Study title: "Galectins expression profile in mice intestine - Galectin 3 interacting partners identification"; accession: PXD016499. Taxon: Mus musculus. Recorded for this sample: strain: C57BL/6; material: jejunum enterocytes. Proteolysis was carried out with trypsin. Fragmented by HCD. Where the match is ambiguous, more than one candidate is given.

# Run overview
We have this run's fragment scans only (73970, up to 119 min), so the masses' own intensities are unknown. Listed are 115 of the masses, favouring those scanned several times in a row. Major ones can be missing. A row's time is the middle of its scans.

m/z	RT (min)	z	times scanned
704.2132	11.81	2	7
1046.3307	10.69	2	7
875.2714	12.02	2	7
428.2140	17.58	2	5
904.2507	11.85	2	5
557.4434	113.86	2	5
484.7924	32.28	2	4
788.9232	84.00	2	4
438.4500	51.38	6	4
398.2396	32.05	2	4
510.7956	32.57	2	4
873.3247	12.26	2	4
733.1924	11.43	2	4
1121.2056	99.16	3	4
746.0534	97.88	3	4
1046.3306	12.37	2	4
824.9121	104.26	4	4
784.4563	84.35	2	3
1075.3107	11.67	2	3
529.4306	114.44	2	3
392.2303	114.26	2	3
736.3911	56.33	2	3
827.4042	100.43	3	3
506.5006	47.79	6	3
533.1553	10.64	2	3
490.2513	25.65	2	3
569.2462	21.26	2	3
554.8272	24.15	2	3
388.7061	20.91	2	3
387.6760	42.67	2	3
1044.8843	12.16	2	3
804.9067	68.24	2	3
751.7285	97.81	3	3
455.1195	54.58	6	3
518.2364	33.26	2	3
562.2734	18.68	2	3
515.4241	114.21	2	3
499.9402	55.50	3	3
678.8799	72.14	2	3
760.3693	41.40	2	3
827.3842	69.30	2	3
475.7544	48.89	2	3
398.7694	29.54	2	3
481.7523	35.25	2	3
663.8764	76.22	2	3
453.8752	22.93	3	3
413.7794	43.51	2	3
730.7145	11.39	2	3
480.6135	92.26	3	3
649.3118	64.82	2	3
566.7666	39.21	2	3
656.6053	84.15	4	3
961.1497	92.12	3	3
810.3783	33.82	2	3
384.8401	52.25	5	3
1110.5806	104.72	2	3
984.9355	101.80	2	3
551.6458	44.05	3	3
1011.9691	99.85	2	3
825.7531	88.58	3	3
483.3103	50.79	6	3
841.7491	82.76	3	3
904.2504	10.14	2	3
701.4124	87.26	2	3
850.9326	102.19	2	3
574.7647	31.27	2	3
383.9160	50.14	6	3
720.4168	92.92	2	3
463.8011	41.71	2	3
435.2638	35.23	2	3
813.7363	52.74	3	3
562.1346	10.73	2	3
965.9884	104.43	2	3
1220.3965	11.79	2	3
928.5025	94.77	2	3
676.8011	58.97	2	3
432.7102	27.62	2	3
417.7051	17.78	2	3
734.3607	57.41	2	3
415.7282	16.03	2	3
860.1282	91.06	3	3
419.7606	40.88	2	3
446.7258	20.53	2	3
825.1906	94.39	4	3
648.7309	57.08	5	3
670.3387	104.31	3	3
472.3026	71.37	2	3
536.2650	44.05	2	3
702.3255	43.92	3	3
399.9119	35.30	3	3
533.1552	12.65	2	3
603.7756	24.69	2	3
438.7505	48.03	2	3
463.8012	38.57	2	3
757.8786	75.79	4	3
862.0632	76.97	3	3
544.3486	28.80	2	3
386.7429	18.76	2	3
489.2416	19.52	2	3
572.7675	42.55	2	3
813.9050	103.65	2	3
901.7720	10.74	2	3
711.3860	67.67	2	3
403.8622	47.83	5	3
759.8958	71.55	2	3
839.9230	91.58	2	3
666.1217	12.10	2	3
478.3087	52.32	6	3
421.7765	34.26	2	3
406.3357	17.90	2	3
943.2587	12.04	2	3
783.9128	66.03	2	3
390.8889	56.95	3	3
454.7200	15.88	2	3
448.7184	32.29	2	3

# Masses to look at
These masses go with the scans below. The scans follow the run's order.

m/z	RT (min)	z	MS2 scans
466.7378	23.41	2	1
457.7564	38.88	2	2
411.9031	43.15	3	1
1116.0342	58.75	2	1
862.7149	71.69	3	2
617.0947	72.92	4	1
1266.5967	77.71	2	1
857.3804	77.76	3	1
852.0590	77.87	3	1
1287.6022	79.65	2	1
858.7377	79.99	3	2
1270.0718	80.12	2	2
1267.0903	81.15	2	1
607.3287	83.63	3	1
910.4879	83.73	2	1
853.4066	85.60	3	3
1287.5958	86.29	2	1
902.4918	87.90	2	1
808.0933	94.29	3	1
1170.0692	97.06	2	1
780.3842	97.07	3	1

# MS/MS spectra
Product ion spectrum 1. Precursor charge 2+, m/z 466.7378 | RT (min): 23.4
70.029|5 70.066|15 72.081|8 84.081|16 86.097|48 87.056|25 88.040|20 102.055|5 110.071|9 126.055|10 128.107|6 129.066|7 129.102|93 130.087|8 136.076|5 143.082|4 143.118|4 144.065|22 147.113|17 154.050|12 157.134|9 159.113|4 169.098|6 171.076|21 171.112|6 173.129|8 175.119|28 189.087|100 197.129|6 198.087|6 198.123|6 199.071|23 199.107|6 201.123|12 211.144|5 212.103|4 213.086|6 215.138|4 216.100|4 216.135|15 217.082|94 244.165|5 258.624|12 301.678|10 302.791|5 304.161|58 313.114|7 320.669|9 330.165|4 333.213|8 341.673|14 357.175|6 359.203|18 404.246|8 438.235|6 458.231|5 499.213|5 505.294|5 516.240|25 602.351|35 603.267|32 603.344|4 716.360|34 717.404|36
Peptide call: DTNPTASVK [secure]
Labelled peaks: 189.087 [a2], 217.082 [b2], 129.102 [y1-H2O], 602.351 [y6], 87.056 [imm. N], 199.071 [b2-H2O], 88.040 [a1], 147.113 [y1], 84.081 [imm. K-NH3], 70.066 [imm. P], 301.678 [y6++], 130.087 [y1-NH3], 404.246 [y4], 72.081 [imm. V], 333.213 [y3], 313.114 [b3-H2O], 357.175 [int PTAS], 505.294 [y5]

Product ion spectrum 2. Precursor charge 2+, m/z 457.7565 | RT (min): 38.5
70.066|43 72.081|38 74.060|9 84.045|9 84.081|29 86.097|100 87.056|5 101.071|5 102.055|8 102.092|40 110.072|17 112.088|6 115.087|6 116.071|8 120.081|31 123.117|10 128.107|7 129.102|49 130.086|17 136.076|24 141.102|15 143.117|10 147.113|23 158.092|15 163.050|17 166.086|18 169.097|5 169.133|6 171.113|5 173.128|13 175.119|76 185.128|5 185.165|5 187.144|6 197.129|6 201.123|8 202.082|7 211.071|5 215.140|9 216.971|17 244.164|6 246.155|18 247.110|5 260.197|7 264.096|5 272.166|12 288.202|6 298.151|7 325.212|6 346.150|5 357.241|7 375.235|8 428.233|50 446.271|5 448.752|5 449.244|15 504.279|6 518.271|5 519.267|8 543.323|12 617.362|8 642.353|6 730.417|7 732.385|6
Peptide call: [Delta:H(2)C(2)]-RDLESLR [probable]
Labelled peaks: 86.097 [imm. L/I], 175.119 [y1], 158.092 [y1-NH3], 449.244 [p-NH3++], 84.045 [imm. E-H2O], 375.235 [y3], 102.055 [imm. E], 617.362 [y5], 298.151 [b2], 504.279 [y4], 732.385 [y6], 288.202 [y2], 112.088 [imm. R-NH3], 448.752 [p-H2O++]

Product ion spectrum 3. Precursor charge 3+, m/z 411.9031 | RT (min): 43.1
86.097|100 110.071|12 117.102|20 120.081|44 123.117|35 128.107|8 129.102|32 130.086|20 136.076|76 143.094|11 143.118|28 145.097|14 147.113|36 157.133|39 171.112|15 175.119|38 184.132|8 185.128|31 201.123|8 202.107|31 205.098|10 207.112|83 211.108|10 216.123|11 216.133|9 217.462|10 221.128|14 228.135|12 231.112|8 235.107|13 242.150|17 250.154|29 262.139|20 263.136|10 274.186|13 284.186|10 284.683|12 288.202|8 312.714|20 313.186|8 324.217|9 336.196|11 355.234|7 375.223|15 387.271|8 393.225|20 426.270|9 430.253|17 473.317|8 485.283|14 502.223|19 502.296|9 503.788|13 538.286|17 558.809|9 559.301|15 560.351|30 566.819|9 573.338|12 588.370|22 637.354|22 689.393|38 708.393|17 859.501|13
Peptide call: VQFGIESGKLR [secure]
Labelled peaks: 86.097 [imm. L/I], 120.081 [imm. F], 689.393 [y6], 175.119 [y1], 560.351 [y5], 393.225 [y7-NH3++], 430.253 [y8++], 559.301 [y10-NH3++], 503.788 [y9++], 859.501 [y8], 228.135 [b2], 336.196 [y6-H2O++], 211.108 [b2-NH3], 558.809 [y10-H2O++], 473.317 [y4], 288.202 [y2]
Looks chimeric with: LAVYIDK, charge 2, m/z 411.24; its peaks: 147.113 [y1], 185.128 [b2], 262.139 [y2], 375.223 [y3], 538.286 [y4], 637.354 [y5], 708.393 [y6]

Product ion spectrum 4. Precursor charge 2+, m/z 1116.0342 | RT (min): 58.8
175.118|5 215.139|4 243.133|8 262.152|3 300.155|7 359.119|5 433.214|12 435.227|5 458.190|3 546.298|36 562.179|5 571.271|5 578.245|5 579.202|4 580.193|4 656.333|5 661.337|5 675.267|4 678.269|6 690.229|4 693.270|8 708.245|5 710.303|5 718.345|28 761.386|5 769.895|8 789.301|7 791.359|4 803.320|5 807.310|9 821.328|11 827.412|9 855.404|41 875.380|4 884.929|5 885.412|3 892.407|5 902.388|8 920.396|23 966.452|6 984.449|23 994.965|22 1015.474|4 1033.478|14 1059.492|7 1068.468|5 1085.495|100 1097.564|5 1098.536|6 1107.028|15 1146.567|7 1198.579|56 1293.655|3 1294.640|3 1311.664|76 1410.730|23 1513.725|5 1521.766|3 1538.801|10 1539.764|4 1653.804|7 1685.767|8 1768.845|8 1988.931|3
Peptide call: IEGYDDQVLITEHGDLGNSR [secure]
Labelled peaks: 1085.495 [y10], 1311.664 [y12], 1198.579 [y11], 855.404 [y8], 546.298 [y5], 718.345 [y7], 984.449 [y9], 1410.730 [y13], 920.396 [b8], 994.965 [y18++], 1107.028 [p-H2O++], 1033.478 [b9], 433.214 [y4], 821.328 [b7], 1538.801 [y14], 827.412 [y15++], 243.133 [b2], 902.388 [b8-H2O], 1685.767 [b15], 1768.845 [y16], 769.895 [y14++], 693.270 [b6], 300.155 [b3], 1059.492 [y19++], 1653.804 [y15], 1146.567 [b10], 966.452 [y17++], 884.929 [y16++], 656.333 [y12++], 1513.725 [b13], 803.320 [b7-H2O], 761.386 [y14-NH3++], 578.245 [b5], 175.118 [y1], 892.407 [a8], 1068.468 [y10-NH3], 359.119 [int DDQ], 215.139 [a2], 1015.474 [b9-H2O], 675.267 [b6-H2O], 1988.931 [y18], 458.190 [int DDQV], 262.152 [y2], 1293.655 [y12-H2O], 1294.640 [y12-NH3], 1521.766 [y14-NH3]

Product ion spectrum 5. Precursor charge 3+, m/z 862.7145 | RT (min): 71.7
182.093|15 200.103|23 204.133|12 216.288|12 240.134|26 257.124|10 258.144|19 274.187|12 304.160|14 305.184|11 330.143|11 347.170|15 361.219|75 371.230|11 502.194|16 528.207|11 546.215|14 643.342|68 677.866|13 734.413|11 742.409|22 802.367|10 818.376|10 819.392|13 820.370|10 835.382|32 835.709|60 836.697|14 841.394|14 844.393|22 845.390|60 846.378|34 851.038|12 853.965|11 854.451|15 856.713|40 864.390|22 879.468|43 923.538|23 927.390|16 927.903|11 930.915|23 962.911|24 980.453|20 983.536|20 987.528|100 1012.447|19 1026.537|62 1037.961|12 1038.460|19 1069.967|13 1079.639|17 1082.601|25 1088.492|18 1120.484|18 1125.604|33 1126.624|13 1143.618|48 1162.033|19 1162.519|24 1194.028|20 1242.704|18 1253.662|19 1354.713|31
Peptide call: none found

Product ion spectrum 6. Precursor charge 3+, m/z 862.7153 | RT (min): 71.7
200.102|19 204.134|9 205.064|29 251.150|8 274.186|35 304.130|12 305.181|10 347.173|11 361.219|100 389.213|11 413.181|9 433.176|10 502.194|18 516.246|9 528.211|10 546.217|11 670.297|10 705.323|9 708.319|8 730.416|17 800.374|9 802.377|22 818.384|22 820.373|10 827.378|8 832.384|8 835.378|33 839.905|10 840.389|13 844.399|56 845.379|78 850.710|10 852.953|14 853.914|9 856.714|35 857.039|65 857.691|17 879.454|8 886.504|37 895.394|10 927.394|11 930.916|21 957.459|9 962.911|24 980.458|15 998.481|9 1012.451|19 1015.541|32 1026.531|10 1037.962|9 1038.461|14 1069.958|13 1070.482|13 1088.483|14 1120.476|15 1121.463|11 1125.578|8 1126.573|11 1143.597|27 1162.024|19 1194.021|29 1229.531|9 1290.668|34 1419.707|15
Peptide call: no peptide assigned

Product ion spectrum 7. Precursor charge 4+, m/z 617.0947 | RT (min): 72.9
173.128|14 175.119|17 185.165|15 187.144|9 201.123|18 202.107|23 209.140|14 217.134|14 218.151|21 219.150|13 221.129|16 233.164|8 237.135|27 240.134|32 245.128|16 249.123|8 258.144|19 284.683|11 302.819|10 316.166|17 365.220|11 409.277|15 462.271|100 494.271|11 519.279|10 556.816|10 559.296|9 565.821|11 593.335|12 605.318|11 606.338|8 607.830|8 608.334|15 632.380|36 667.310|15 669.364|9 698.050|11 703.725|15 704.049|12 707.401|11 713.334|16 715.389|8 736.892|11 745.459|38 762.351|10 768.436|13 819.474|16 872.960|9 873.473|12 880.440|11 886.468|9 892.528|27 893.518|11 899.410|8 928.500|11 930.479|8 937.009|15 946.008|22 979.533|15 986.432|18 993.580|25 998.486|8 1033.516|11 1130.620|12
Peptide call: GSLVHVKDTDIAVHTFLGIPFAK [secure]
Labelled peaks: 462.271 [y4], 745.459 [y7], 632.380 [y6], 240.134 [b3-H2O], 892.528 [y8], 237.135 [int VH], 993.580 [y9], 946.008 [b18++], 218.151 [y2], 258.144 [b3], 201.123 [y2-NH3], 316.166 [int PFA], 245.128 [int PF], 221.129 [int TF-CO], 937.009 [y17++], 703.725 [y19+++], 209.140 [int VH-CO], 217.134 [int PF-CO], 593.335 [b6], 1130.620 [y10], 494.271 [b5], 928.500 [y17-NH3++], 736.892 [b14++], 565.821 [y10++], 365.220 [y3], 556.816 [y10-H2O++], 872.960 [y16++], 249.123 [int TF]

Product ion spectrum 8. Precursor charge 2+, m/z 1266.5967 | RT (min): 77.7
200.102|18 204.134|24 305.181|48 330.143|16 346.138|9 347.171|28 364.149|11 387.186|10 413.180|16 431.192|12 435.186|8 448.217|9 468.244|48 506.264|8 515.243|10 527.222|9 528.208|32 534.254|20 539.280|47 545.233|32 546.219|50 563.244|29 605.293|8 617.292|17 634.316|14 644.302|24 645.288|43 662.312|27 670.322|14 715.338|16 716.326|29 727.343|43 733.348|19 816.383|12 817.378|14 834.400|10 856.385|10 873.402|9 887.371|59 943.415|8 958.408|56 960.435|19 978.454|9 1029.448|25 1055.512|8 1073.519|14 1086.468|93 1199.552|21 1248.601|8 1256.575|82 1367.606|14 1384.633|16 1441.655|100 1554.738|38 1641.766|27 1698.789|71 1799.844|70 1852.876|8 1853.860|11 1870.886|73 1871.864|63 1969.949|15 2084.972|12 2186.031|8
Peptide call: QAFTDVATGSLGQGLGAAC[Carbamidomethyl]GMAYTGK [secure]
Labelled peaks: 1441.655 [y15], 1086.468 [y11], 1256.575 [y13], 1870.886 [y20], 1698.789 [y18], 1799.844 [y19], 887.371 [y8], 958.408 [y9], 546.219 [b5-NH3], 468.244 [y4], 305.181 [y3], 539.280 [y5], 645.288 [b6-NH3], 727.343 [y7], 1554.738 [y16], 545.233 [b5-H2O], 563.244 [b5], 716.326 [b7-NH3], 347.171 [b3], 1641.766 [y17], 662.312 [b6], 1029.448 [y10], 204.134 [y2], 644.302 [b6-H2O], 1199.552 [y12], 960.435 [b10-H2O], 733.348 [b7], 200.102 [b2], 715.338 [b7-H2O], 1384.633 [y14], 330.143 [b3-NH3], 1969.949 [y21], 817.378 [b8-NH3], 670.322 [y6], 634.316 [a6], 1367.606 [y14-NH3], 1073.519 [b11-H2O], 816.383 [b8-H2O], 431.192 [b4-NH3], 2084.972 [y22], 364.149 [int FTD], 1853.860 [y20-NH3], 834.400 [b8], 387.186 [int TDVA], 346.138 [int FTD-H2O], 448.217 [b4], 873.402 [b9-H2O], 978.454 [b10], 1852.876 [y20-H2O], 435.186 [int AFTD], 2186.031 [y23]

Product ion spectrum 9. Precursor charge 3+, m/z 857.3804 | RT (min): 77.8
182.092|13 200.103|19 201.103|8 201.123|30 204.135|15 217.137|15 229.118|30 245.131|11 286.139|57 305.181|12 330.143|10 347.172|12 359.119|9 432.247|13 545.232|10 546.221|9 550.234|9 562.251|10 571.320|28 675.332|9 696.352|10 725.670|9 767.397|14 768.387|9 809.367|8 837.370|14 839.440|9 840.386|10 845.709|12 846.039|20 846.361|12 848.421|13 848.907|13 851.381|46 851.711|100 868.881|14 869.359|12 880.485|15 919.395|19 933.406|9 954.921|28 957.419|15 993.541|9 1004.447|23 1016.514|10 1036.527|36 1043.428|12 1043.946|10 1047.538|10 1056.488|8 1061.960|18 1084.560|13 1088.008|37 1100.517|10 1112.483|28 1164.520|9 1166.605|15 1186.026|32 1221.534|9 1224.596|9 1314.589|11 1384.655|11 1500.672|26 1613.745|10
Peptide call: not identified

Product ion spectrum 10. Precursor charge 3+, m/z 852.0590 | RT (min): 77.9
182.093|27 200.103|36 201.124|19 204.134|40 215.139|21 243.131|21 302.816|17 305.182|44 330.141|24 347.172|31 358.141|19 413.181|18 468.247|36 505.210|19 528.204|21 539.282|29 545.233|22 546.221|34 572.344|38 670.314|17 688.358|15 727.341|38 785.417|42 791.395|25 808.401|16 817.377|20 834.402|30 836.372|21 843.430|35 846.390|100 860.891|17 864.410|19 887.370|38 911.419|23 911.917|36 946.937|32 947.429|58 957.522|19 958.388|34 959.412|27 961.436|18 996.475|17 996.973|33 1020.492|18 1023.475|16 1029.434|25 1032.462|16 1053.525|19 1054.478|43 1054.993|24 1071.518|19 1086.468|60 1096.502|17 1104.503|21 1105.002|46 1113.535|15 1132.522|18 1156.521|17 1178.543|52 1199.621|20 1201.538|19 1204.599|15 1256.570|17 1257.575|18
Peptide call: unknown

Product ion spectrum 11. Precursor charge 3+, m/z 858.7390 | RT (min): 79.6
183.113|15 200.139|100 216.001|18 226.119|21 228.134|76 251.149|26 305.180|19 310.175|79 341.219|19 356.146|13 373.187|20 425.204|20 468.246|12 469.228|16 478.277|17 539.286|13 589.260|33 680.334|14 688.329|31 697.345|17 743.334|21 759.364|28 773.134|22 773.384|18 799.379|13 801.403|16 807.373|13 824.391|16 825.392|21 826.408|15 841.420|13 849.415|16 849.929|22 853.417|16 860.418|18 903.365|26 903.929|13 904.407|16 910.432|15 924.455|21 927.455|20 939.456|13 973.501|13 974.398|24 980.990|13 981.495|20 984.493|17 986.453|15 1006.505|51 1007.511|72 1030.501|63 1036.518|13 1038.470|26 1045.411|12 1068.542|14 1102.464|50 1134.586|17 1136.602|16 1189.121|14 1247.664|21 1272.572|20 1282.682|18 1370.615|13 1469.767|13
Relative to scan 8, the neutral mass is about 42.02 Da heavier. The peaks in common include scan 8's y3, y4 and y5.
Peptide call: [Delta:H(2)C(2)]-QAFTDVATGSLGQGLGAAC[Carbamidomethyl]GM[Oxidation]AYTGK [probable]
Labelled peaks: 228.134 [int GLG], 1102.464 [y11], 589.260 [b5], 688.329 [b6], 759.364 [b7], 1038.470 [y11-CH4SO], 903.365 [y8], 974.398 [y9], 743.334 [y7], 226.119 [b2], 1272.572 [y13], 373.187 [b3], 305.180 [y3], 860.418 [b8], 986.453 [b10-H2O], 539.286 [y5], 807.373 [y25+++], 468.246 [y4]

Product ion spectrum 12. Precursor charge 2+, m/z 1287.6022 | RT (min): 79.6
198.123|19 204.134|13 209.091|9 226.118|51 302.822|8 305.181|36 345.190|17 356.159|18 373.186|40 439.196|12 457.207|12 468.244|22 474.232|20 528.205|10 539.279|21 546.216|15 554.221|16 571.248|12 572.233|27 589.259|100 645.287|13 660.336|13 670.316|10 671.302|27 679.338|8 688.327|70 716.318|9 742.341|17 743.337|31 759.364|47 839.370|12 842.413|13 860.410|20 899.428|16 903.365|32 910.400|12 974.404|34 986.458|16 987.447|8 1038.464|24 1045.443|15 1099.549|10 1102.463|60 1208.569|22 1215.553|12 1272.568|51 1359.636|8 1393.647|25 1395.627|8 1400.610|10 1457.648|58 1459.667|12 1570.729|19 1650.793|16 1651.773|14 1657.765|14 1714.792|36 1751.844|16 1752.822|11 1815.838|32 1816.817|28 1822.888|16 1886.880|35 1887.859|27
The same neutral mass as scan 11, at another charge and at about the same time. Recurring here: scan 11's y3, y4, y5, y7, y8, y9, y11 and y13.
Peptide call: [Delta:H(2)C(2)]-QAFTDVATGSLGQGLGAAC[Carbamidomethyl]GM[Oxidation]AYTGK [probable]
Labelled peaks: 589.259 [b5], 688.327 [b6], 1102.463 [y11], 1457.648 [y15], 226.118 [b2], 1272.568 [y13], 759.364 [b7], 373.186 [b3], 1714.792 [y18], 305.181 [y3], 1886.880 [y20], 974.404 [y9], 1815.838 [y19], 903.365 [y8], 743.337 [y7], 671.302 [b6-NH3], 572.233 [b5-NH3], 1393.647 [y15-CH4SO], 1038.464 [y11-CH4SO], 468.244 [y4], 1208.569 [y13-CH4SO], 539.279 [y5], 474.232 [b4], 860.410 [b8], 1570.729 [y16], 198.123 [a2], 356.159 [b3-NH3], 345.190 [a3], 742.341 [b7-NH3], 899.428 [b9-H2O], 986.458 [b10-H2O], 1650.793 [y18-CH4SO], 1045.443 [y10], 1657.765 [y17], 204.134 [y2], 660.336 [a6], 1215.553 [y12], 839.370 [y8-CH4SO], 910.400 [y9-CH4SO], 571.248 [b5-H2O], 457.207 [b4-NH3], 670.316 [b6-H2O], 209.091 [b2-NH3], 987.447 [b10-NH3], 679.338 [y7-CH4SO]

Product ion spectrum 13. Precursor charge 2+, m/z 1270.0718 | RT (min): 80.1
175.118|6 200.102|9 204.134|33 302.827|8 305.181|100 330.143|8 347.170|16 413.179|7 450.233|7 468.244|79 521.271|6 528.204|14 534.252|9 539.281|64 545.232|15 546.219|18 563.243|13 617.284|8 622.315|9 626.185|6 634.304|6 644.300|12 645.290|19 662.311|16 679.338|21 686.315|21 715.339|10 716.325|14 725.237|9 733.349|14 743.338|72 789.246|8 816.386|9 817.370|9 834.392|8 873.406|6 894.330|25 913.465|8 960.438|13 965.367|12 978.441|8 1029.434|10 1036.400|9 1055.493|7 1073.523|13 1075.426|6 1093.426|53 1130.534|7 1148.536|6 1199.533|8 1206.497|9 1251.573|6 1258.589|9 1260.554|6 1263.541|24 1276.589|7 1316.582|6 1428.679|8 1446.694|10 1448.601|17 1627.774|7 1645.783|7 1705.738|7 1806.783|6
Relative to scan 8, this peptide measures about 6.95 Da heavier. Recurring here: scan 8's b6, b7, b8, b10, y2, y3, y4 and y5. Shifted by that mass: scan 8's y8 to 894.330, y9 to 965.367, y10 to 1036.400, y11 to 1093.426, y12 to 1206.497.
Peptide call: QAFTDVATGSLGQGLGAAC[Trioxidation]GM[Oxidation]AYTGK [probable]
Labelled peaks: 305.181 [y3], 468.244 [y4], 743.338 [y7], 539.281 [y5], 1093.426 [y11], 204.134 [y2], 894.330 [y8], 1263.541 [y13], 686.315 [y6], 679.338 [y7-CH4SO], 645.290 [b6-NH3], 546.219 [b5-NH3], 1448.601 [y15], 662.311 [b6], 347.170 [b3], 545.232 [b5-H2O], 716.325 [b7-NH3], 733.349 [b7], 563.243 [b5], 1073.523 [b11-H2O], 960.438 [b10-H2O], 644.300 [b6-H2O], 965.367 [y9], 715.339 [b7-H2O], 1036.400 [y10], 816.386 [b8-H2O], 1206.497 [y12], 817.370 [b8-NH3], 200.102 [b2], 1258.589 [b13-H2O], 622.315 [y6-CH4SO], 834.392 [b8], 330.143 [b3-NH3], 978.441 [b10], 1199.533 [y13-CH4SO], 1705.738 [y18], 1130.534 [b12-H2O], 450.233 [y4-H2O], 873.406 [b9-H2O], 521.271 [y5-H2O], 1075.426 [y11-H2O], 1806.783 [y19]

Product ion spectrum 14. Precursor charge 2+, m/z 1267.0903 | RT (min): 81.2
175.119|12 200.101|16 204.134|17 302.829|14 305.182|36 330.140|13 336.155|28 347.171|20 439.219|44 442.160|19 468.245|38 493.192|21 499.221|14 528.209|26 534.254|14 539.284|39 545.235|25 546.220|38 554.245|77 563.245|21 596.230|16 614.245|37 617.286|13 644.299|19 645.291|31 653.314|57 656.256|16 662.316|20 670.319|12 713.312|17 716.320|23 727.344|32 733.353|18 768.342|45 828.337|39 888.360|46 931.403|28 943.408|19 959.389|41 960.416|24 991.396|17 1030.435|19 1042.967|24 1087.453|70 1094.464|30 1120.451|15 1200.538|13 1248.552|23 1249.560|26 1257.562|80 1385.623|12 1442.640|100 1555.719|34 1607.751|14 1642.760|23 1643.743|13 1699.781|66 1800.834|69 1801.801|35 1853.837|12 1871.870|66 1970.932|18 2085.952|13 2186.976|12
Peptide call: unidentified

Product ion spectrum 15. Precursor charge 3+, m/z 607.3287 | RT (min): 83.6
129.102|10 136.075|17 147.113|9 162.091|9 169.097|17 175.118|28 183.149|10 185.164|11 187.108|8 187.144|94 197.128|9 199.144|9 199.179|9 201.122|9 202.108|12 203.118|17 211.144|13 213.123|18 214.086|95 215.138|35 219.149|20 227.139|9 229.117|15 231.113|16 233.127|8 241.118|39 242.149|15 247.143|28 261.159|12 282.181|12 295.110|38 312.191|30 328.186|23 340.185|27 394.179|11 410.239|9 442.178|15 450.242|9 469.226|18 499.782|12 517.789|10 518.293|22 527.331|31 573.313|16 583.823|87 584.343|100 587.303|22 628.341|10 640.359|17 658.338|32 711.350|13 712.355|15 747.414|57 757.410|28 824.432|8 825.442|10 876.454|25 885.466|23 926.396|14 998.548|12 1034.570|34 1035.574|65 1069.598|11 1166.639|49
Peptide call: FM[Oxidation]FVIPALQVAHFQR [secure]
Labelled peaks: 583.823 [y10++], 1166.639 [y10], 295.110 [b2], 658.338 [y5], 757.410 [y6], 175.118 [y1], 885.466 [y7], 587.303 [y4], 640.359 [y11++], 231.113 [b2-CH4SO], 442.178 [b3], 998.548 [y8], 282.181 [int IPA], 499.782 [y8++], 394.179 [int M[Oxidation]FV], 450.242 [y3], 410.239 [int PALQ]

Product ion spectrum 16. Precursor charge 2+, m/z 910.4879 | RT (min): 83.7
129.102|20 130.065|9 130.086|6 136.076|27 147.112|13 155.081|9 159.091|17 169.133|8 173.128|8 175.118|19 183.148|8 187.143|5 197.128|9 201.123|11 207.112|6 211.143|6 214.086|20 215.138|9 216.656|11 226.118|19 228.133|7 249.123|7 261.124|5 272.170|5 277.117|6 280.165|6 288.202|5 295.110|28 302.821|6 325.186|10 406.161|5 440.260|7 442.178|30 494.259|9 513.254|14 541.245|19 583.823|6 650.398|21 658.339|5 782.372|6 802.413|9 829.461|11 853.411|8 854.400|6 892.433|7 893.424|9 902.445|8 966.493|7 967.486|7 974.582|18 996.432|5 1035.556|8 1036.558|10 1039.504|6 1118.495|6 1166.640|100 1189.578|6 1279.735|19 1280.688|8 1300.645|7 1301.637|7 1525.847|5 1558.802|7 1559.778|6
The same neutral mass as scan 15, at another charge and at about the same time. Shared peaks include scan 15's b2, b3, y1, y5, y10 and y10++.
Peptide call: FM[Oxidation]FVIPALQVAHFQR [favoured]
Labelled peaks: 1166.640 [y10], 442.178 [b3], 295.110 [b2], 541.245 [b4], 175.118 [y1], 513.254 [a4], 583.823 [y10++], 1525.847 [y13], 658.339 [y5]

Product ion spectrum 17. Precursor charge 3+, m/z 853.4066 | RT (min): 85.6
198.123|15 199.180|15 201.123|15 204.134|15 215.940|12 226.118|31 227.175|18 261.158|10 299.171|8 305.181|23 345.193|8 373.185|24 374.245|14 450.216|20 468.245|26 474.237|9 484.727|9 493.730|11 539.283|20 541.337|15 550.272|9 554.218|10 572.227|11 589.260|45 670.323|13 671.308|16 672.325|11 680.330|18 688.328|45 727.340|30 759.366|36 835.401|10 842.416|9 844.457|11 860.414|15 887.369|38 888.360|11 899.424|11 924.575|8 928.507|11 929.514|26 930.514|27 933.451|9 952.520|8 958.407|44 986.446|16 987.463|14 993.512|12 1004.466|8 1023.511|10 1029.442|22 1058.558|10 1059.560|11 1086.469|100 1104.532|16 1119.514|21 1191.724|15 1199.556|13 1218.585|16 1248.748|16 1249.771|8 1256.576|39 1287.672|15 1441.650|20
Relative to scan 12, this peptide measures about 15.99 Da lighter. The peaks in common include that scan's b5, b6, b7, b8, y2, y3, y4 and y5. Shifted by that mass: that scan's y7 to 727.340, y8 to 887.369, y9 to 958.407, y10 to 1029.442, y11 to 1086.469.
Peptide call: [Delta:H(2)C(2)]-QAFTDVATGSLGQGLGAAC[Carbamidomethyl]GMAYTGK [probable]
Labelled peaks: 1086.469 [y11], 589.260 [b5], 688.328 [b6], 958.407 [y9], 1256.576 [y13], 887.369 [y8], 759.366 [b7], 226.118 [b2], 727.340 [y7], 468.245 [y4], 373.185 [b3], 305.181 [y3], 1029.442 [y10], 539.283 [y5], 1441.650 [y15], 986.446 [b10-H2O], 671.308 [b6-NH3], 204.134 [y2], 198.123 [a2], 860.414 [b8], 201.123 [int SL], 670.323 [y6], 1199.556 [y12], 572.227 [b5-NH3], 899.424 [b9-H2O], 474.237 [b4], 299.171 [int LGQ], 345.193 [a3], 1004.466 [b10]

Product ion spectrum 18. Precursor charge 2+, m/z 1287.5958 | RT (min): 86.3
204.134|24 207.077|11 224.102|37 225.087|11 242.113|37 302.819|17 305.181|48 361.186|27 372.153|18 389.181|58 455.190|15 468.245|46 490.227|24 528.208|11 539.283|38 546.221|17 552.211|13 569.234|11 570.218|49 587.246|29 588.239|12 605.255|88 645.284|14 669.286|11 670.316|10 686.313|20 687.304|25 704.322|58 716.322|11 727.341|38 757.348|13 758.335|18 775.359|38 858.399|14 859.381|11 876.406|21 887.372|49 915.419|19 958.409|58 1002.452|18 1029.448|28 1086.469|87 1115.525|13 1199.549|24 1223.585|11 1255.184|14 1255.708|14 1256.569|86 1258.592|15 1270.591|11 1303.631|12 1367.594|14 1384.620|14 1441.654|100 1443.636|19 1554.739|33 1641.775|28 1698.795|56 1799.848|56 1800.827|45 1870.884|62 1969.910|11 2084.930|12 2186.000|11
Compared with scan 8, the neutral mass is about 42.00 Da heavier. The peaks in common include scan 8's y14, y15, y16, y17, y18, y19, y20 and y23. Shifted by that mass: that scan's b4 to 490.227, b5 to 605.255, b6 to 704.322, b7 to 775.359, b8 to 876.406.
Peptide call: [Acetyl]-QAFTDVATGSLGQGLGAAC[Carbamidomethyl]GMAYTGK [favoured]
Labelled peaks: 1441.654 [y15], 605.255 [b5], 1086.469 [y11], 1256.569 [y13], 1870.884 [y20], 704.322 [b6], 958.409 [y9], 389.181 [b3], 1698.795 [y18], 1799.848 [y19], 887.372 [y8], 305.181 [y3], 468.245 [y4], 539.283 [y5], 775.359 [b7], 727.341 [y7], 242.113 [b2], 224.102 [b2-H2O], 1554.739 [y16], 587.246 [b5-H2O], 1029.448 [y10], 1641.775 [y17], 361.186 [a3], 687.304 [b6-NH3], 490.227 [b4], 1199.549 [y12], 204.134 [y2], 876.406 [b8], 686.313 [b6-H2O], 915.419 [b9-H2O], 372.153 [b3-NH3], 1002.452 [b10-H2O], 758.335 [b7-NH3], 858.399 [b8-H2O], 1367.594 [y14-NH3], 1384.620 [y14], 1115.525 [b11-H2O], 757.348 [b7-H2O], 859.381 [b8-NH3], 2186.000 [y23], 225.087 [b2-NH3], 670.316 [y6]

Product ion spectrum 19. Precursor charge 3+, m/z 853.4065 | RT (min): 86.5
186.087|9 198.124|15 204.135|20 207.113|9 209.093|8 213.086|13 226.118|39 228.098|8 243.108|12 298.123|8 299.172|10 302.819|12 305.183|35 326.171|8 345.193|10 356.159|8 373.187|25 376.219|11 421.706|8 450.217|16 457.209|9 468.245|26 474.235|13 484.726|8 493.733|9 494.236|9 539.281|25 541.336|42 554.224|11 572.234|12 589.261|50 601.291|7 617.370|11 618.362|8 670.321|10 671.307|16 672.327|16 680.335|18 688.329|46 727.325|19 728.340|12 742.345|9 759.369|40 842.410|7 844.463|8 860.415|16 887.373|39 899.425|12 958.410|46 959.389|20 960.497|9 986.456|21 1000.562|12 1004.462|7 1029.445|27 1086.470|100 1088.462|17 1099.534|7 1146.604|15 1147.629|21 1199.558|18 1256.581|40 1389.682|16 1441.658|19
Same precursor as scan 17. Shared peaks include that scan's y6, y8, y9, y10, y11, y12, y13 and y15.
Peptide call: [Delta:H(2)C(2)]-QAFTDVATGSLGQGLGAAC[Carbamidomethyl]GMAYTGK [probable]
Labelled peaks: 1086.470 [y11], 589.261 [b5], 688.329 [b6], 958.410 [y9], 759.369 [b7], 1256.581 [y13], 887.373 [y8], 226.118 [b2], 305.183 [y3], 1029.445 [y10], 468.245 [y4], 373.187 [b3], 539.281 [y5], 986.456 [b10-H2O], 204.135 [y2], 1441.658 [y15], 1199.558 [y12], 671.307 [b6-NH3], 860.415 [b8], 198.124 [a2], 474.235 [b4], 572.234 [b5-NH3], 243.108 [int GQG], 899.425 [b9-H2O], 299.172 [int LGQ], 670.321 [y6], 345.193 [a3], 742.345 [b7-NH3], 186.087 [int GQ], 457.209 [b4-NH3], 356.159 [b3-NH3], 209.093 [b2-NH3], 1099.534 [b11-H2O], 842.410 [b8-H2O], 1004.462 [b10]

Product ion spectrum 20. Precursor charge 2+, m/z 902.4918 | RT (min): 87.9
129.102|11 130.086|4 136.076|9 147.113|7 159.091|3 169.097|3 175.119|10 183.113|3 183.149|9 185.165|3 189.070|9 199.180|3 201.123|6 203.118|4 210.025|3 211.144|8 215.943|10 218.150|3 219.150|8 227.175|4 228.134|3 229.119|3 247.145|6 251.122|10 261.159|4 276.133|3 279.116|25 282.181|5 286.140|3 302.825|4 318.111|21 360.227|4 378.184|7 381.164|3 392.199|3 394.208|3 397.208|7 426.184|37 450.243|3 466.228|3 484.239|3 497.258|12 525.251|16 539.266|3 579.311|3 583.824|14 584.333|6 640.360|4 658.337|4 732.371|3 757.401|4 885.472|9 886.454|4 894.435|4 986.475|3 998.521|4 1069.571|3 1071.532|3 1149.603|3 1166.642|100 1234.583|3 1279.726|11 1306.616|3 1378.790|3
Relative to scan 15, the neutral mass is about 16.00 Da lighter. Recurring here: that scan's y1, y3, y5, y6, y7, y10, y10++ and y11++. Moved by the same mass: that scan's b2 to 279.116, b3 to 426.184.
Peptide call: FMFVIPALQVAHFQR [secure]
Labelled peaks: 1166.642 [y10], 426.184 [b3], 279.116 [b2], 525.251 [b4], 583.824 [y10++], 497.258 [a4], 1279.726 [y11], 251.122 [a2], 175.119 [y1], 183.149 [int IP-CO], 885.472 [y7], 219.150 [int FV-CO], 211.144 [int IP], 378.184 [int MFV], 247.145 [int FV], 282.181 [int IPA], 658.337 [y5], 360.227 [int FVI], 757.401 [y6], 640.360 [y11++], 1069.571 [y9], 1149.603 [y10-NH3], 1378.790 [y12], 169.097 [int PA], 450.243 [y3], 228.134 [int QV], 276.133 [int FQ]

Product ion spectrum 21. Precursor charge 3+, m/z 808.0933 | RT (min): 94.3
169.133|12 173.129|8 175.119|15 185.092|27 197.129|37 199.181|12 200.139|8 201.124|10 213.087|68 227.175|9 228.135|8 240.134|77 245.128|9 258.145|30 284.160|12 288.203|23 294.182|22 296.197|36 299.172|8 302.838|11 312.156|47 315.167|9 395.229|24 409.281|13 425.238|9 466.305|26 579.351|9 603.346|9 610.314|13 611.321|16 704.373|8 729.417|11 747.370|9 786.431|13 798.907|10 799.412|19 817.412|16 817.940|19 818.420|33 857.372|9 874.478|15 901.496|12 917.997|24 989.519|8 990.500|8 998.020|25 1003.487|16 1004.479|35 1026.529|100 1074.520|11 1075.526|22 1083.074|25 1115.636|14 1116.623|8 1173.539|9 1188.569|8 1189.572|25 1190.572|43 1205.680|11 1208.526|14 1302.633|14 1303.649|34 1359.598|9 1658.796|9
Peptide call: GSLLGC[Carbamidomethyl]SINISDIRDLEAITFK [secure]
Labelled peaks: 1026.529 [y18++], 240.134 [b3-H2O], 258.145 [b3], 1083.074 [y19++], 998.020 [y17++], 395.229 [y3], 917.997 [y16++], 294.182 [y2], 817.940 [y14++], 874.478 [y15++], 1205.680 [y10], 579.351 [y5], 315.167 [int SIN], 603.346 [y10++], 989.519 [y17-NH3++], 704.373 [y12++]

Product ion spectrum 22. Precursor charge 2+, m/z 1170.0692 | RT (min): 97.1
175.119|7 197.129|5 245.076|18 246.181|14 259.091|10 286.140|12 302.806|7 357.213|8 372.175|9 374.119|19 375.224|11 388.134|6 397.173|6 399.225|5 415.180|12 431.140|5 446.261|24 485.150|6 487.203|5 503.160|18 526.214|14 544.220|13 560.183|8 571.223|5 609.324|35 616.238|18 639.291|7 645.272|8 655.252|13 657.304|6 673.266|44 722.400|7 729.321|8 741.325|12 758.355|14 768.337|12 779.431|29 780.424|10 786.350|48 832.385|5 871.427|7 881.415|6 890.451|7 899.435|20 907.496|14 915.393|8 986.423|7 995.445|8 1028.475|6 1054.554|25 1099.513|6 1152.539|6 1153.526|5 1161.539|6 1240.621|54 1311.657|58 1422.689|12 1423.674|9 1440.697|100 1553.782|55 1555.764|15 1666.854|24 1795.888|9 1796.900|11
Peptide call: GIDEEELIEAADFQGLYAEVK [secure]
Labelled peaks: 1440.697 [y13], 1311.657 [y12], 1553.782 [y14], 1240.621 [y11], 786.350 [b7], 673.266 [b6], 609.324 [y5], 779.431 [y7], 1054.554 [y9], 1666.854 [y15], 446.261 [y4], 899.435 [b8], 374.119 [int DEE], 245.076 [int DE], 503.160 [int DEEE], 758.355 [a7], 907.496 [y8], 246.181 [y2], 526.214 [b5-H2O], 544.220 [b5], 655.252 [b6-H2O], 286.140 [b3], 1422.689 [y13-H2O], 768.337 [b7-H2O], 415.180 [b4], 375.224 [y3], 259.091 [int EE], 372.175 [int EEL], 1423.674 [y13-NH3], 645.272 [a6], 357.213 [y3-H2O], 722.400 [y6], 1028.475 [b9], 397.173 [b4-H2O], 388.134 [int EEE], 1099.513 [b10], 881.415 [b8-H2O], 1152.539 [b11-H2O], 487.203 [int IDEE]

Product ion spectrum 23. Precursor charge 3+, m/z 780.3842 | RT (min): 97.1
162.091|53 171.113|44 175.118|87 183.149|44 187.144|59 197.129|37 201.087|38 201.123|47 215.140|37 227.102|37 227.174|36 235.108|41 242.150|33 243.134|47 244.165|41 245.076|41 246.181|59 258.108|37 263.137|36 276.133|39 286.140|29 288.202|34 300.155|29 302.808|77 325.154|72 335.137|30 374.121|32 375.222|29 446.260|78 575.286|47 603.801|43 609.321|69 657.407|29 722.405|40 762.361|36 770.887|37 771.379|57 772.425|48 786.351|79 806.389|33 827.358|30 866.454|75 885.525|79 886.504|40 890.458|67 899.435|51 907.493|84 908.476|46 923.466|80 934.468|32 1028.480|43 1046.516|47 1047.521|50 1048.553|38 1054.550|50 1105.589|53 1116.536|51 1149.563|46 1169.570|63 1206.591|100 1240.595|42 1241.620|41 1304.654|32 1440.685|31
The same neutral mass as scan 22, in a different charge state and at about the same time. Recurring here: that scan's y2, y3, y4, y5, y6, y8, y9 and y13.
Peptide call: GIDEEELIEAADFQGLYAEVK [secure]
Labelled peaks: 907.493 [y8], 786.351 [b7], 446.260 [y4], 609.321 [y5], 890.458 [y8-NH3], 1169.570 [y10], 246.181 [y2], 899.435 [b8], 1054.550 [y9], 171.113 [b2], 1028.480 [b9], 722.405 [y6], 258.108 [int AAD], 374.121 [int DEE], 1440.685 [y13], 300.155 [int AEV], 286.140 [b3], 375.222 [y3]

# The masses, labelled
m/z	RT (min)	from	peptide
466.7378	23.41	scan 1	DTNPTASVK
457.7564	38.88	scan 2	[Delta:H(2)C(2)]-RDLESLR
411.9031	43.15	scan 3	VQFGIESGKLR
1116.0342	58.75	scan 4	IEGYDDQVLITEHGDLGNSR
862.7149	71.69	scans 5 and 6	not assigned
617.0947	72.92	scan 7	GSLVHVKDTDIAVHTFLGIPFAK
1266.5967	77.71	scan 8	QAFTDVATGSLGQGLGAAC[Carbamidomethyl]GMAYTGK
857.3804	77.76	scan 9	not assigned
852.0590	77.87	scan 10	not assigned
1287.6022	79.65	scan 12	[Delta:H(2)C(2)]-QAFTDVATGSLGQGLGAAC[Carbamidomethyl]GM[Oxidation]AYTGK
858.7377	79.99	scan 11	[Delta:H(2)C(2)]-QAFTDVATGSLGQGLGAAC[Carbamidomethyl]GM[Oxidation]AYTGK
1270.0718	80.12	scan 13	QAFTDVATGSLGQGLGAAC[Trioxidation]GM[Oxidation]AYTGK
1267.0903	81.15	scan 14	not assigned
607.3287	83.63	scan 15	FM[Oxidation]FVIPALQVAHFQR
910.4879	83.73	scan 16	FM[Oxidation]FVIPALQVAHFQR (uncertain)
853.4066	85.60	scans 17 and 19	[Delta:H(2)C(2)]-QAFTDVATGSLGQGLGAAC[Carbamidomethyl]GMAYTGK
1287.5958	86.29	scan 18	[Acetyl]-QAFTDVATGSLGQGLGAAC[Carbamidomethyl]GMAYTGK (uncertain)
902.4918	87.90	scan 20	FMFVIPALQVAHFQR
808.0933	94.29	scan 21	GSLLGC[Carbamidomethyl]SINISDIRDLEAITFK
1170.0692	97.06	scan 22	GIDEEELIEAADFQGLYAEVK
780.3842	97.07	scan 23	GIDEEELIEAADFQGLYAEVK